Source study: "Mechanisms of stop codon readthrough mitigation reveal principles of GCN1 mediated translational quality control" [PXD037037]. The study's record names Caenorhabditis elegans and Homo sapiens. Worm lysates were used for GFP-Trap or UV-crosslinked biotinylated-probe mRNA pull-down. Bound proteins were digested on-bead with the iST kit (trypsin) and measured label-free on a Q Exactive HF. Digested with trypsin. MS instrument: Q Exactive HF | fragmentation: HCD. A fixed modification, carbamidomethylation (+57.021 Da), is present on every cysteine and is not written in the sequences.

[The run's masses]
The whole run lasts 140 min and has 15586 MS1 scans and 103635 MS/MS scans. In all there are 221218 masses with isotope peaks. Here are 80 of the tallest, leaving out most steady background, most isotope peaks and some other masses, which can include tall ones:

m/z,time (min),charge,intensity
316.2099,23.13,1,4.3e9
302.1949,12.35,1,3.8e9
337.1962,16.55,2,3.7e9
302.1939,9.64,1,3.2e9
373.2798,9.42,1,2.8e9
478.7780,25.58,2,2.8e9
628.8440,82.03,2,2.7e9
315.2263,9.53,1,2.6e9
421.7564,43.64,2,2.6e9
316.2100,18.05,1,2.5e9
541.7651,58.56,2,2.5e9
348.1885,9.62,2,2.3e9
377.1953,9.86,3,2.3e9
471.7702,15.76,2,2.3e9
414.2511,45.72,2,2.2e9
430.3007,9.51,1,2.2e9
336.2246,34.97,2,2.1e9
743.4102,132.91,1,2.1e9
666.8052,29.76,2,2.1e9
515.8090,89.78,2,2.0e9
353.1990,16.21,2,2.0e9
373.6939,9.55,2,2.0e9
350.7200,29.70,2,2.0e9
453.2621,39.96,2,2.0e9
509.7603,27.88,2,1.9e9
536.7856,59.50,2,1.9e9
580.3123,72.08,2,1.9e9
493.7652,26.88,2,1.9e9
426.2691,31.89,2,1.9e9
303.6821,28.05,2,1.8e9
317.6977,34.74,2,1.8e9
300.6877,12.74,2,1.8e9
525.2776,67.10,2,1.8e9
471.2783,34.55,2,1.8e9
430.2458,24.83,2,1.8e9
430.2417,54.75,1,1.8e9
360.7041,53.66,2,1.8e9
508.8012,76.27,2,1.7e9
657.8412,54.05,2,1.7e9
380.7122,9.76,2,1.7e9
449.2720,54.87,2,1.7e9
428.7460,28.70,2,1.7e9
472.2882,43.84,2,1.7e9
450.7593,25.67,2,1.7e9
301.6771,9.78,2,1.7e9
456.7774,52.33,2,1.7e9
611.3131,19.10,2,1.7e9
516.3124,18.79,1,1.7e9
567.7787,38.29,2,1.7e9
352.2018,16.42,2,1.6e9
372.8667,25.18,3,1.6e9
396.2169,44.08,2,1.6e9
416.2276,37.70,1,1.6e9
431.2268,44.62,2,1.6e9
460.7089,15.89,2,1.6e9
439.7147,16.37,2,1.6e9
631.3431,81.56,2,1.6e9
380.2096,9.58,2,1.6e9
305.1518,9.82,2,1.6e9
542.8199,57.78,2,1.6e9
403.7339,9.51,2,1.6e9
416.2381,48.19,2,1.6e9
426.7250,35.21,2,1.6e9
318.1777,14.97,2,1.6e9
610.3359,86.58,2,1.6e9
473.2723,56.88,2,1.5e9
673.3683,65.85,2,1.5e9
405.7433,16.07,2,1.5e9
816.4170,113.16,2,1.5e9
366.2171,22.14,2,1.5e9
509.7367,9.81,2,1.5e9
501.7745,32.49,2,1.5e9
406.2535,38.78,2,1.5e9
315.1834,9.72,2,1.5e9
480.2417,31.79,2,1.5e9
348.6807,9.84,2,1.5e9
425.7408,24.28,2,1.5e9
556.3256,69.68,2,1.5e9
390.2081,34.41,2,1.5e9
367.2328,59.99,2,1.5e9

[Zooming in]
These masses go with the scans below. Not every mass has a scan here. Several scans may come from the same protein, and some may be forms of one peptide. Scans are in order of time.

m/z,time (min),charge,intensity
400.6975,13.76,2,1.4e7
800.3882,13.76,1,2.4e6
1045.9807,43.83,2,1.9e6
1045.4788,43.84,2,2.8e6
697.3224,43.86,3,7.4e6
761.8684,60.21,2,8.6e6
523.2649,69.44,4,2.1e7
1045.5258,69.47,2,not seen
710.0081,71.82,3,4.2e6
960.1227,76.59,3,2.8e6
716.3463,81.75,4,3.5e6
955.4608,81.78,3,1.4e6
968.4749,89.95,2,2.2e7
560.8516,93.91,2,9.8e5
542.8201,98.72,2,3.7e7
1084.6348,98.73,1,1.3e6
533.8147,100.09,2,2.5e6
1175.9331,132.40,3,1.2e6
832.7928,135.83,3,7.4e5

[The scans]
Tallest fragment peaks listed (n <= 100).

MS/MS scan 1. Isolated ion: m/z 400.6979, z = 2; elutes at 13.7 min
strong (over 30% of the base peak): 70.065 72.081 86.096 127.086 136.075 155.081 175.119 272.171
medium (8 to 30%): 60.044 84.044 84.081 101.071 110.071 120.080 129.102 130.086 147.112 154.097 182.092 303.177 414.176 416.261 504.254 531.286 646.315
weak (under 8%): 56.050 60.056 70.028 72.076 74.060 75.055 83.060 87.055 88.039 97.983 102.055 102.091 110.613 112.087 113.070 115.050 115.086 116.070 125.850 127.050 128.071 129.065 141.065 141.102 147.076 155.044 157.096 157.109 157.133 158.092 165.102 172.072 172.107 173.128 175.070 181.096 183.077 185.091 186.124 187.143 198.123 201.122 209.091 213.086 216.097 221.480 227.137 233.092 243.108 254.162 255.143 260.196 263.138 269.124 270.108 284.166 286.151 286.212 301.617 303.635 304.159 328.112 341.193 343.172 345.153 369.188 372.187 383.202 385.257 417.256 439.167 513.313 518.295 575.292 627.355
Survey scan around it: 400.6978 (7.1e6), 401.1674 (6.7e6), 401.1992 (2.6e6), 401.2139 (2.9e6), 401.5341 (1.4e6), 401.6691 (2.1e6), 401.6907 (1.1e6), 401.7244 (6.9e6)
Top hit: GPDDLQR, 99%
Peak annotations: 70.07 imm. P; 84.04 imm. Q-NH3; 86.10 imm. L/I; 88.04 imm. D; 101.07 imm. Q; 112.09 imm. R-NH3; 127.09 a2; 155.08 b2; 157.11 y1-H2O; 158.09 y1-NH3; 175.12 y1; 185.09 internal PD-CO; 213.09 internal PD; 270.11 b3; 286.15 y2-NH3; 303.18 y2; 328.11 internal PDD; 372.19 y6²⁺; 416.26 y3; 531.29 y4; 646.32 y5

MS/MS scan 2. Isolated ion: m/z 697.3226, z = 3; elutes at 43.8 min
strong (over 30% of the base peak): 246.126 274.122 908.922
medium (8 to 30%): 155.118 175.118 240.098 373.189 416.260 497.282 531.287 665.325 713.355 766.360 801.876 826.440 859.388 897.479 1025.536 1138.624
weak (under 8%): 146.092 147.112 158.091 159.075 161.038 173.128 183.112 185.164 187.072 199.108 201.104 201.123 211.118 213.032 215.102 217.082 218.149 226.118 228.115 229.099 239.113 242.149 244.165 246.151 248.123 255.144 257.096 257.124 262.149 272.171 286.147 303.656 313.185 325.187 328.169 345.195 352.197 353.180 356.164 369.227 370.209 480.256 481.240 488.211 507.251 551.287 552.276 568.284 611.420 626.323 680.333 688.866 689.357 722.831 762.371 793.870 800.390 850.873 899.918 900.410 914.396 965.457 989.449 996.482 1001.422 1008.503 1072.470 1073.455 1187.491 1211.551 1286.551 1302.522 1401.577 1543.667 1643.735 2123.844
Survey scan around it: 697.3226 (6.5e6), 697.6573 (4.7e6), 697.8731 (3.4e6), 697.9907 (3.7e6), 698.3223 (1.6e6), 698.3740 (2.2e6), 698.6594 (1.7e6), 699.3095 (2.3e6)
Relative to scan 1, the neutral mass is about 1289.56 Da heavier. Recurring here: scan 1's y1, y3 and y4.
Top hit: CLVDASDTSQGRGPDDLQR, 99%
Peak annotations: 158.09 y1-NH3; 159.08 internal AS; 175.12 y1; 187.07 internal DA; 215.10 internal VD; 217.08 internal DT; 242.15 internal LQ; 246.13 a2; 274.12 b2; 286.15 y2-NH3; 345.20 a3; 373.19 b3; 416.26 y3; 488.21 b4; 507.25 y9²⁺; 531.29 y4; 665.33 y12²⁺; 722.83 b14²⁺; 766.36 y14²⁺; 800.39 y7; 801.88 y15²⁺; 850.87 y16-NH3²⁺; 859.39 y16²⁺; 899.92 y17-H2O²⁺; 900.41 y17-NH3²⁺; 908.92 y17²⁺; 965.46 y18²⁺; 996.48 y9-NH3

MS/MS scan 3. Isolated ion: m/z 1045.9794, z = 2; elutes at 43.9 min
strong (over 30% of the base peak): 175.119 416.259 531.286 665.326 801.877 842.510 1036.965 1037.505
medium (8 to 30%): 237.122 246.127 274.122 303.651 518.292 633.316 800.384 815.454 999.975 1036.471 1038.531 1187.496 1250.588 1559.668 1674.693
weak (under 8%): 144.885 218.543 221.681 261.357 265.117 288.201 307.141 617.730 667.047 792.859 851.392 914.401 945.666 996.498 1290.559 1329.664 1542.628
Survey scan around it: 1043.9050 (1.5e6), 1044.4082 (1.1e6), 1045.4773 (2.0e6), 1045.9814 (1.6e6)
Top hit: CLVDASDTSQGRGPDDLQR picked at isotope +1, 90%
Peak annotations: 175.12 y1; 246.13 a2; 274.12 b2; 416.26 y3; 531.29 y4; 665.33 y12²⁺; 792.86 y15-H2O²⁺; 800.38 y7; 801.88 y15²⁺; 996.50 y9-NH3; 1036.47 precursor-H2O²⁺; 1036.97 precursor-NH3²⁺; 1290.56 b12; 1329.66 y12; 1542.63 b15-NH3; 1559.67 b15; 1674.69 b16

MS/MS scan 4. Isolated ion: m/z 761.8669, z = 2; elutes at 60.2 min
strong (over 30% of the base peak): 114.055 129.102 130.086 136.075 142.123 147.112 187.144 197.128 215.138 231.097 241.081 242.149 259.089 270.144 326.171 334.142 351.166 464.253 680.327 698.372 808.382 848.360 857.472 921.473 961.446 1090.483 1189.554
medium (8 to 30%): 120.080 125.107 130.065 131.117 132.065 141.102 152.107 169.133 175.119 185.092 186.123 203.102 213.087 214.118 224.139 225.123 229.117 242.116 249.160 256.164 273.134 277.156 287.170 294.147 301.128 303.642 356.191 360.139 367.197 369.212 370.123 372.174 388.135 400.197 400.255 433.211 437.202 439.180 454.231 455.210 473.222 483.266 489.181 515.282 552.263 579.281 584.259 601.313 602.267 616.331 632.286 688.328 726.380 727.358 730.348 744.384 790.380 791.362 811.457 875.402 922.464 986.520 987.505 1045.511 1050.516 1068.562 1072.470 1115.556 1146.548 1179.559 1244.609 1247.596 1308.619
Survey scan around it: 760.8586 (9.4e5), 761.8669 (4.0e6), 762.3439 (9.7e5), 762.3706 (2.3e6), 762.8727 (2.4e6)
Top hit: LTEEELQTDLGM[+15.9949]K, 99%
Peak annotations: 129.10 y1-H2O; 130.09 y1-NH3; 147.11 y1; 187.14 a2; 197.13 b2-H2O; 215.14 b2; 287.17 y3-CH4SO; 294.15 y2; 326.17 b3-H2O; 334.14 y3-NH3; 351.17 y3; 360.14 internal TEE; 370.12 internal EEE-H2O; 372.17 internal EEL; 388.14 internal EEE; 400.26 y4-CH4SO; 455.21 b4-H2O; 464.25 y4; 473.22 b4; 489.18 internal TEEE; 515.28 y5-CH4SO; 579.28 y5; 584.26 b5-H2O; 602.27 b5; 616.33 y6-CH4SO; 680.33 y6; 744.38 y7-CH4SO; 790.38 y7-H2O; 791.36 y7-NH3; 808.38 y7; 857.47 y8-CH4SO; 921.47 y8; 986.52 y9-CH4SO; 1050.52 y9; 1115.56 y10-CH4SO; 1179.56 y10

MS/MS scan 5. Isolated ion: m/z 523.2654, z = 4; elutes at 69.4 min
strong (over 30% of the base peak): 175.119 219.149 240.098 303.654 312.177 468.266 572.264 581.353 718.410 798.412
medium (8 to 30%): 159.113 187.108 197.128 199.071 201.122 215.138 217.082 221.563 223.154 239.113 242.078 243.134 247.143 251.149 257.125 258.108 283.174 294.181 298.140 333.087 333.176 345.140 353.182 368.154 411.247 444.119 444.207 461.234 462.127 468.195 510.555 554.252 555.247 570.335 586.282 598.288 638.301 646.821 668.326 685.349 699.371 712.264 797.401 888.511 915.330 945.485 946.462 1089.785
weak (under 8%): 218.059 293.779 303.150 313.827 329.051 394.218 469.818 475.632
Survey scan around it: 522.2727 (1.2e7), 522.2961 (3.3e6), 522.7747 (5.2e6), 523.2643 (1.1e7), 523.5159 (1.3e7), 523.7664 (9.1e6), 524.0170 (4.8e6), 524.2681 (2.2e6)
Top hit: VSEQQLLEDCGIHLGVHR, 99%
Peak annotations: 159.11 a2; 175.12 y1; 187.11 b2; 199.07 internal SE-H2O; 215.14 internal LE-CO; 217.08 internal SE; 218.06 internal CG; 223.15 internal IH-CO; 240.10 internal EQ-H2O; 243.13 internal LE; 251.15 internal IH; 257.13 internal QQ; 258.11 internal EQ; 298.14 b3-H2O; 312.18 y2; 333.09 internal DCG; 345.14 internal SEQ; 394.22 y3-NH3; 411.25 y3; 444.21 b4; 462.13 internal EDCG; 468.27 y4; 554.25 b5-H2O; 555.25 b5-NH3; 572.26 b5; 581.35 y5; 638.30 y11-NH3²⁺; 668.33 b6-NH3; 685.35 b6; 718.41 y6; 888.51 y8

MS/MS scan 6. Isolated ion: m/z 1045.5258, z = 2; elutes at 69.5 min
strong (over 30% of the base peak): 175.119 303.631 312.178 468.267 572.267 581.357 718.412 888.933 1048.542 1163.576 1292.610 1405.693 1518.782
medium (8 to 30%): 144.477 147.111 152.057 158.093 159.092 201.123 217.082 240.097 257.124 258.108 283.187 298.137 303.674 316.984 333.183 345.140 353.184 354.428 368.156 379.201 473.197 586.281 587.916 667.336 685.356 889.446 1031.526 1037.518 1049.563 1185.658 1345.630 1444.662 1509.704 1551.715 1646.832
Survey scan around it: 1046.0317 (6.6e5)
The same neutral mass as scan 5, in a different charge state and at about the same time. Shared peaks include that scan's b5, b6, y1, y2, y4, y5 and y6.
Top hit: VSEQQLLEDCGIHLGVHR, 99%
Peak annotations: 158.09 y1-NH3; 175.12 y1; 217.08 internal SE; 240.10 internal EQ-H2O; 257.12 internal QQ; 258.11 internal EQ; 298.14 b3-H2O; 312.18 y2; 345.14 internal SEQ; 468.27 y4; 473.20 internal SEQQ; 572.27 b5; 581.36 y5; 667.34 b6-H2O; 685.36 b6; 718.41 y6; 1031.53 y9-NH3; 1048.54 y9; 1163.58 y10; 1292.61 y11; 1405.69 y12; 1509.70 b13; 1518.78 y13; 1646.83 y14

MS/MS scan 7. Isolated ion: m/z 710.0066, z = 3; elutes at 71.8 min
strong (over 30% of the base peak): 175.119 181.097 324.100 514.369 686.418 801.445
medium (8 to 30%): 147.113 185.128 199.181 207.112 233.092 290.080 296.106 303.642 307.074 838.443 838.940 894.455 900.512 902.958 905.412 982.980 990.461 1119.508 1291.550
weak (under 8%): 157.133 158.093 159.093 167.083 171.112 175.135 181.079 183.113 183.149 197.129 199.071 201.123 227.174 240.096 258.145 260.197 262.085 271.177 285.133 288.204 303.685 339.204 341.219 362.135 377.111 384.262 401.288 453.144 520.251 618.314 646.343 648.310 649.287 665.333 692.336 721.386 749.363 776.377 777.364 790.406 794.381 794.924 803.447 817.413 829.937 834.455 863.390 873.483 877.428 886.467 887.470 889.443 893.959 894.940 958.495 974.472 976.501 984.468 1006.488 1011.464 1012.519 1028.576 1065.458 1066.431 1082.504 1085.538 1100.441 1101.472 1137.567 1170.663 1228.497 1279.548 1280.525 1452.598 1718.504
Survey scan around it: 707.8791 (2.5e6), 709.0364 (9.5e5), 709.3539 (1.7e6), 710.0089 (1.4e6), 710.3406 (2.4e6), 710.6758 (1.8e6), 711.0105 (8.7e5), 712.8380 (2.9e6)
Top hit: YCESFREQQVDGDLLLR, 99%
Peak annotations: 158.09 y1-NH3; 175.12 y1; 199.18 internal LL-CO; 227.17 internal LL; 262.09 internal CE-CO; 271.18 y2-NH3; 288.20 y2; 290.08 internal CE; 296.11 a2; 324.10 b2; 377.11 internal CES; 384.26 y3-NH3; 401.29 y3; 453.14 b3; 514.37 y4; 520.25 internal ESFR; 686.42 y6; 721.39 y12²⁺; 794.92 y13²⁺; 801.45 y7; 829.94 y14-NH3²⁺; 838.44 y14²⁺; 838.94 y14²⁺ M+1; 893.96 y15-H2O²⁺; 894.46 y15-NH3²⁺; 900.51 y8; 902.96 y15²⁺; 974.47 y16-NH3²⁺; 982.98 y16²⁺; 1028.58 y9; 1100.44 b8; 1228.50 b9

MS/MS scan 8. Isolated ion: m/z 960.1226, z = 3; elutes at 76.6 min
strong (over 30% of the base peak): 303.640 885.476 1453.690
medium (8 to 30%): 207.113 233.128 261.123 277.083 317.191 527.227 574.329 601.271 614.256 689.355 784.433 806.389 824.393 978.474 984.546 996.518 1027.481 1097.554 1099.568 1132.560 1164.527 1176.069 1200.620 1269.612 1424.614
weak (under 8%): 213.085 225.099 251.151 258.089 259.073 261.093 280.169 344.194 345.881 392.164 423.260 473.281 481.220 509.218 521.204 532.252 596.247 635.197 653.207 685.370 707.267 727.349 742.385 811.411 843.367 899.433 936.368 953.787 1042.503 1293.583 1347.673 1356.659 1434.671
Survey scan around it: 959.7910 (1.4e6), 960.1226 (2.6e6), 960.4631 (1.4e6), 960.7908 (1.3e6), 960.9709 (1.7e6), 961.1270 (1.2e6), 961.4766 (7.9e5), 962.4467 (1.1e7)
Top hit: EM[+15.9949]LHSPLPCTGGKPSGDTPDVFISYR picked at isotope +1, 90%
Peak annotations: 213.09 b2-CH4SO; 259.07 b2-H2O; 277.08 b2; 344.19 internal TGGK; 509.22 b4-H2O; 527.23 b4; 596.25 b5-H2O; 601.27 internal PCTGGK; 614.26 b5; 685.37 y5; 727.35 y13²⁺; 784.43 y6; 806.39 b7-H2O; 811.41 y15-NH3²⁺; 824.39 b7; 953.79 precursor-H2O³⁺; 996.52 y8; 1027.48 y19²⁺; 1097.55 y9; 1132.56 y21²⁺; 1164.53 b10-H2O; 1176.07 y22²⁺; 1269.61 y11; 1356.66 y12; 1453.69 y13

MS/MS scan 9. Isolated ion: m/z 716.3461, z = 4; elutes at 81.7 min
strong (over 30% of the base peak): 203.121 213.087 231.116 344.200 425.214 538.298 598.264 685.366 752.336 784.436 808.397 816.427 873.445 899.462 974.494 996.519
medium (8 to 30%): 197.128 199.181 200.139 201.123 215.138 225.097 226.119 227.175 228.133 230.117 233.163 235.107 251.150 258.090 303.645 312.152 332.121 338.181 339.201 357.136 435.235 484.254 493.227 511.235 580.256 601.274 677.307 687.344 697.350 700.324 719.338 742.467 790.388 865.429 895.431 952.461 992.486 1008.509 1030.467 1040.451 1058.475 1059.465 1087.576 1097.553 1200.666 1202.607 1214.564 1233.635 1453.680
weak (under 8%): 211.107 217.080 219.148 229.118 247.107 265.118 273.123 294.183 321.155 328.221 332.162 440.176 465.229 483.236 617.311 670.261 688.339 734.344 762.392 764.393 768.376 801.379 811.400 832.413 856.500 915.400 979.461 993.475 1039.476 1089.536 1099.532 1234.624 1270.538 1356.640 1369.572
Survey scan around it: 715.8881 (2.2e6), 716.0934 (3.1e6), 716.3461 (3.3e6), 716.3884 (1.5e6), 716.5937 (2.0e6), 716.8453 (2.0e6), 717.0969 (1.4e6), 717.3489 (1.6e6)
Top hit: EMLHSPLPCTGGKPSGDTPDVFISYR picked at isotope +1, 99%
Peak annotations: 312.15 internal PDV; 321.16 y2-NH3; 338.18 y2; 425.21 y3; 435.24 internal LHSP; 483.24 a4; 493.23 b4-H2O; 511.24 b4; 538.30 y4; 580.26 b5-H2O; 598.26 b5; 601.27 internal PCTGGK; 677.31 b6-H2O; 685.37 y5; 784.44 y6; 790.39 b7-H2O; 808.40 b7; 811.40 y15-NH3²⁺; 899.46 y7; 996.52 y8; 1030.47 b20-H2O²⁺; 1039.48 b20²⁺; 1097.55 y9; 1356.64 y12; 1453.68 y13

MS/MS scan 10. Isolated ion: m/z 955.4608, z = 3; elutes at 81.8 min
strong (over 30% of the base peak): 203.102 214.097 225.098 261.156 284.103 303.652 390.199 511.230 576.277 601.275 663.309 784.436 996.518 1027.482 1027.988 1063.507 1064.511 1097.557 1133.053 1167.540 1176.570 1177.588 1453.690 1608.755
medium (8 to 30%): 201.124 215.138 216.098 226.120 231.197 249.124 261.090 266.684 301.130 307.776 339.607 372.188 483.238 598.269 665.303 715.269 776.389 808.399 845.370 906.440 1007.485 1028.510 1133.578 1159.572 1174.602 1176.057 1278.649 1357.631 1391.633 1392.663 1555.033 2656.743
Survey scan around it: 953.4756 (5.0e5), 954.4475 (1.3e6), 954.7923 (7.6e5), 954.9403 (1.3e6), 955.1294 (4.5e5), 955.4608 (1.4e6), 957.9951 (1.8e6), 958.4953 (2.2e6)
Top hit: EMLHSPLPCTGGKPSGDTPDVFISYR picked at isotope +3, 90%
Peak annotations: 216.10 internal TGG; 261.09 b2; 483.24 a4; 511.23 b4; 598.27 b5; 601.28 internal PCTGGK; 784.44 y6; 808.40 b7; 996.52 y8; 1027.48 y19²⁺; 1027.99 y19²⁺ M+1; 1097.56 y9; 1167.54 y22-NH3²⁺; 1176.06 y22²⁺; 1357.63 y25-H2O²⁺; 1391.63 b13-NH3; 1453.69 y13

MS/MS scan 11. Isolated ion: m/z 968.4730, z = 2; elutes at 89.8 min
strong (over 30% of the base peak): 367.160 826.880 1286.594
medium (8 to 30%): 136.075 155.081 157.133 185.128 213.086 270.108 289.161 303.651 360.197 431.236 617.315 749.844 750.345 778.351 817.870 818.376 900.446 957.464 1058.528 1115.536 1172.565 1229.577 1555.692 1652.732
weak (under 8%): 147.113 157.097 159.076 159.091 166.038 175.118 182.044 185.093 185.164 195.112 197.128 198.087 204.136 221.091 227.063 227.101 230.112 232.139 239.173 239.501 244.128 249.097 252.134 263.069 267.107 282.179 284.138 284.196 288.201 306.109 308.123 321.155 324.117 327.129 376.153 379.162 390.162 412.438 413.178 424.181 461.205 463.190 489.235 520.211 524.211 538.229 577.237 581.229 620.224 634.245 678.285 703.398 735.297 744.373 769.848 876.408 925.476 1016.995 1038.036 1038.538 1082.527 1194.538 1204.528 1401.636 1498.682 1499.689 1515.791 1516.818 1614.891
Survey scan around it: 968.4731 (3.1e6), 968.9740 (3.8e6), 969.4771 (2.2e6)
Top hit: LAVPGPDGGGGTGPWWAAGGR, 99%
Peak annotations: 155.08 internal PG; 157.13 a2; 159.08 internal GT; 159.09 imm. W; 175.12 y1; 185.09 internal PD-CO; 185.13 b2; 197.13 internal VP; 213.09 internal PD; 232.14 y2; 252.13 internal PGP; 270.11 internal GPD; 284.14 internal PW; 284.20 b3; 289.16 y3; 327.13 internal GPDG; 360.20 y4; 367.16 internal PGPD; 424.18 internal PGPDG; 431.24 y5; 617.32 y6; 749.84 y16²⁺; 750.35 y16²⁺ M+1; 769.85 y17-NH3²⁺; 778.35 y17²⁺; 817.87 y18-H2O²⁺; 818.38 y18-NH3²⁺; 826.88 y18²⁺; 876.41 y19²⁺; 900.45 y8; 957.46 y9; 1058.53 y10; 1115.54 y11; 1172.57 y12; 1229.58 y13; 1286.59 y14; 1401.64 y15; 1498.68 y16; 1499.69 y16 M+1; 1555.69 y17; 1652.73 y18

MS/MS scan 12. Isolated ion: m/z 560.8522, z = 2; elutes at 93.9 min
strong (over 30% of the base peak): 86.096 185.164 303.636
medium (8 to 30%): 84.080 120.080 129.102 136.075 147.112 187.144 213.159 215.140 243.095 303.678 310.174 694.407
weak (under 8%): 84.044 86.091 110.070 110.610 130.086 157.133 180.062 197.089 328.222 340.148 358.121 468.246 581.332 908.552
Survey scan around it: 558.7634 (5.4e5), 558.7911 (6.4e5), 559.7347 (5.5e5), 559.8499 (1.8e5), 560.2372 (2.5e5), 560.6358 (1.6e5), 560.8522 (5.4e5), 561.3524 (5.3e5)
Top hit: VLTLLLSAYK, 99%
Peak annotations: 84.08 imm. K-NH3; 86.10 imm. L/I; 129.10 y1-H2O; 130.09 y1-NH3; 136.08 imm. Y; 147.11 y1; 185.16 a2; 187.14 internal LT-CO; 213.16 b2; 215.14 internal LT; 310.17 y2; 328.22 internal LTL; 468.25 y4; 581.33 y5; 694.41 y6; 908.55 y8

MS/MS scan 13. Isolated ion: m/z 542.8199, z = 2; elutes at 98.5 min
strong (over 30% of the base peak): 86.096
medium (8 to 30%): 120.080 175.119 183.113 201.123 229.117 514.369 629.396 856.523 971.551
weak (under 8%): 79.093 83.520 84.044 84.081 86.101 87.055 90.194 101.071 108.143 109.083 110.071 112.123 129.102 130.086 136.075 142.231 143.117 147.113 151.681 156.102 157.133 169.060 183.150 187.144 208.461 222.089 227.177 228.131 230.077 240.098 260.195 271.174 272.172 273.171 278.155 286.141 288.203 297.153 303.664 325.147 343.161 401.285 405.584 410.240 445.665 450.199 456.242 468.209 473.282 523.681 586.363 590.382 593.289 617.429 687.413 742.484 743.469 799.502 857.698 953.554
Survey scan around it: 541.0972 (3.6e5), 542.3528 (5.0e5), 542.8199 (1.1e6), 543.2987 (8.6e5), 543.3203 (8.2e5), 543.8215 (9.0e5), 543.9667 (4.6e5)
Top hit: LDGGLDLLLR, 99%
Peak annotations: 86.10 imm. L/I; 175.12 y1; 201.12 a2; 229.12 b2; 230.08 internal DGG; 271.17 y2-NH3; 286.14 b3; 288.20 y2; 325.15 b4-H2O; 343.16 b4; 401.29 y3; 456.24 b5; 514.37 y4; 629.40 y5; 742.48 y6; 799.50 y7; 856.52 y8; 971.55 y9

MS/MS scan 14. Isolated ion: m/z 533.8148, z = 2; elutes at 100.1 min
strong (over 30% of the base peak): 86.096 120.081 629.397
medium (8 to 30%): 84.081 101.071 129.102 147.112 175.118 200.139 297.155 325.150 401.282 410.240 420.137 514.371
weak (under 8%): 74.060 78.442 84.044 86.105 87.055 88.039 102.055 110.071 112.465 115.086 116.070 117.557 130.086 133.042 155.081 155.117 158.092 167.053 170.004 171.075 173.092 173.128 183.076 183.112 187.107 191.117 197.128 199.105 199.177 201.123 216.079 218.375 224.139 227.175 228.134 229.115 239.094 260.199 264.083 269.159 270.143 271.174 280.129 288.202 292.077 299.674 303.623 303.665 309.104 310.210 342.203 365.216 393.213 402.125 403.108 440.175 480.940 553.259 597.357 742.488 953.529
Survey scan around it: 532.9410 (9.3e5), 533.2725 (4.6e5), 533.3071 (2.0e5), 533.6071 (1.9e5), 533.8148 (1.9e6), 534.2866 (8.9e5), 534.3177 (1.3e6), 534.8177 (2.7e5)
Compared with scan 13, this peptide measures about 18.01 Da lighter. Shared peaks include that scan's y1, y2, y3, y4, y5 and y6. Shifted by that mass: scan 13's b4 to 325.15, y9 to 953.53.
Top hit: LD[-18.0106]GGLDLLLR, 75%
Peak annotations: 86.10 imm. L/I; 88.04 imm. D; 158.09 y1-NH3; 175.12 y1; 183.11 a2; 201.12 internal LD-CO; 227.18 internal LL; 228.13 internal GGL; 229.12 internal LD; 271.17 y2-NH3; 288.20 y2; 297.16 a4; 325.15 b4; 342.20 internal LDL; 401.28 y3; 514.37 y4; 553.26 b6; 629.40 y5; 742.49 y6; 953.53 y9

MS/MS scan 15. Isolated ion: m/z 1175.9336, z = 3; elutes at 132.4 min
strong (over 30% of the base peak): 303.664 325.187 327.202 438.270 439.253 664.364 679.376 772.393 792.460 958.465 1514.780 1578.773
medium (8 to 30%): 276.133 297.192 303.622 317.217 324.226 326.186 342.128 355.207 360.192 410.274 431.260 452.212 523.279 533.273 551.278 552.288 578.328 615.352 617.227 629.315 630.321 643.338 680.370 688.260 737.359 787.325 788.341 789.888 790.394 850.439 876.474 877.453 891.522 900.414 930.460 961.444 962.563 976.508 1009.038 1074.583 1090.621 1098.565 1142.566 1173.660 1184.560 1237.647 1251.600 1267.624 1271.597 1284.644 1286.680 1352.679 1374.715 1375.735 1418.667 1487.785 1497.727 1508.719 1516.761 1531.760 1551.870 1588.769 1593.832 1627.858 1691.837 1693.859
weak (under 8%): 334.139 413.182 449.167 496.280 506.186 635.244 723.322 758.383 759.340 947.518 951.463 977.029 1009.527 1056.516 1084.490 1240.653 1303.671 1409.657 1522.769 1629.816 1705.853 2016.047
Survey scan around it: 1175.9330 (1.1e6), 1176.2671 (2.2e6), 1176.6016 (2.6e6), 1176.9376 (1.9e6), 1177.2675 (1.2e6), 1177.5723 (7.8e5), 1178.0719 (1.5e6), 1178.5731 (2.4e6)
Top hit: NIVPIIDGFEWPEPQVLPEDM[+15.9949]QAVLTFNGIK, 99%
Peak annotations: 317.22 y3; 324.23 internal PII; 325.19 internal PQV; 327.20 b3; 334.14 internal GFE; 342.13 internal PED; 413.18 internal EWP; 431.26 y4; 438.27 internal PQVL; 439.25 internal PIID; 449.17 internal DGFE; 452.21 internal PEPQ; 551.28 internal PEPQV; 578.33 y5; 643.34 internal PIIDGF; 664.36 internal PEPQVL; 679.38 y6; 688.26 internal PEDM[+15.9949]QA; 789.89 y14²⁺; 790.39 y14²⁺ M+1; 792.46 y7; 891.52 y8; 962.56 y9; 1090.62 y10; 1098.57 b10; 1173.66 y11-CH4SO; 1237.65 y11; 1267.62 b11-NH3; 1284.64 b11; 1352.68 y12; 1514.78 y14-CH4SO; 1578.77 y14; 1627.86 y15-CH4SO; 1691.84 y15; 2016.05 y18

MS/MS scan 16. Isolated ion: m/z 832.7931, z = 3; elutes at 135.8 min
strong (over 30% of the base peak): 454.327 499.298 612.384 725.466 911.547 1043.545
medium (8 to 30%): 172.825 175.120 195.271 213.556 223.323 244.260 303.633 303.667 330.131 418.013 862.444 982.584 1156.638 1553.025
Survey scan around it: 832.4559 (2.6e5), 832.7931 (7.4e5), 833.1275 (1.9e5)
Top hit: AVGAGLAEVFQLVEEAWLLPAVGR picked at isotope +1, 90%
Peak annotations: 175.12 y1; 330.13 internal EEA; 499.30 y5; 612.38 y6; 725.47 y7; 911.55 y8; 982.58 y9; 1043.55 b11; 1156.64 b12

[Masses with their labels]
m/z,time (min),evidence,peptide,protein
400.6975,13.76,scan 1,GPDDLQR,SARM1
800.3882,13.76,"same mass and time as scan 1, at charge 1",GPDDLQR,SARM1
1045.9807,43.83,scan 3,CLVDASDTSQGRGPDDLQR picked at isotope +1,SARM1
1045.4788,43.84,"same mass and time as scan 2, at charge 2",CLVDASDTSQGRGPDDLQR,SARM1
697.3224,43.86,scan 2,CLVDASDTSQGRGPDDLQR,SARM1
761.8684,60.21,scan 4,LTEEELQTDLGM[+15.9949]K,SARM1
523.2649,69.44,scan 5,VSEQQLLEDCGIHLGVHR,SARM1
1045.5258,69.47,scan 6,VSEQQLLEDCGIHLGVHR,SARM1
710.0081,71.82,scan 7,YCESFREQQVDGDLLLR,SARM1
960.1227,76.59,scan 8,EM[+15.9949]LHSPLPCTGGKPSGDTPDVFISYR picked at isotope +1,SARM1
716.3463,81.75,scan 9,EMLHSPLPCTGGKPSGDTPDVFISYR picked at isotope +1,SARM1
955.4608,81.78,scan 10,EMLHSPLPCTGGKPSGDTPDVFISYR picked at isotope +3,SARM1
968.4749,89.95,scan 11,LAVPGPDGGGGTGPWWAAGGR,SARM1
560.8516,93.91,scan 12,VLTLLLSAYK,SARM1
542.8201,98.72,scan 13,LDGGLDLLLR,SARM1
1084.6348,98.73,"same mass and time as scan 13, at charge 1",LDGGLDLLLR,SARM1
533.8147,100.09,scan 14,LD[-18.0106]GGLDLLLR (uncertain),"SARM1, if the peptide is right"
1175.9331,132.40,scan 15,NIVPIIDGFEWPEPQVLPEDM[+15.9949]QAVLTFNGIK,SARM1
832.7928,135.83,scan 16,AVGAGLAEVFQLVEEAWLLPAVGR picked at isotope +1,SARM1

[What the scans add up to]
- Scans 1, 2, 3, 4, 5, 6, 7, 8, 9, 10, 11, 12, 13, 15 and 16: 11 peptides of NAD(+) hydrolase SARM1 (SARM1, Q6SZW1, Homo sapiens). These scans cover residues 2-11, 28-48, 87-110, 122-131, 311-329, 429-458, 518-535, 544-569 and 652-682 of its 724 residues. Scan 14 may belong here too.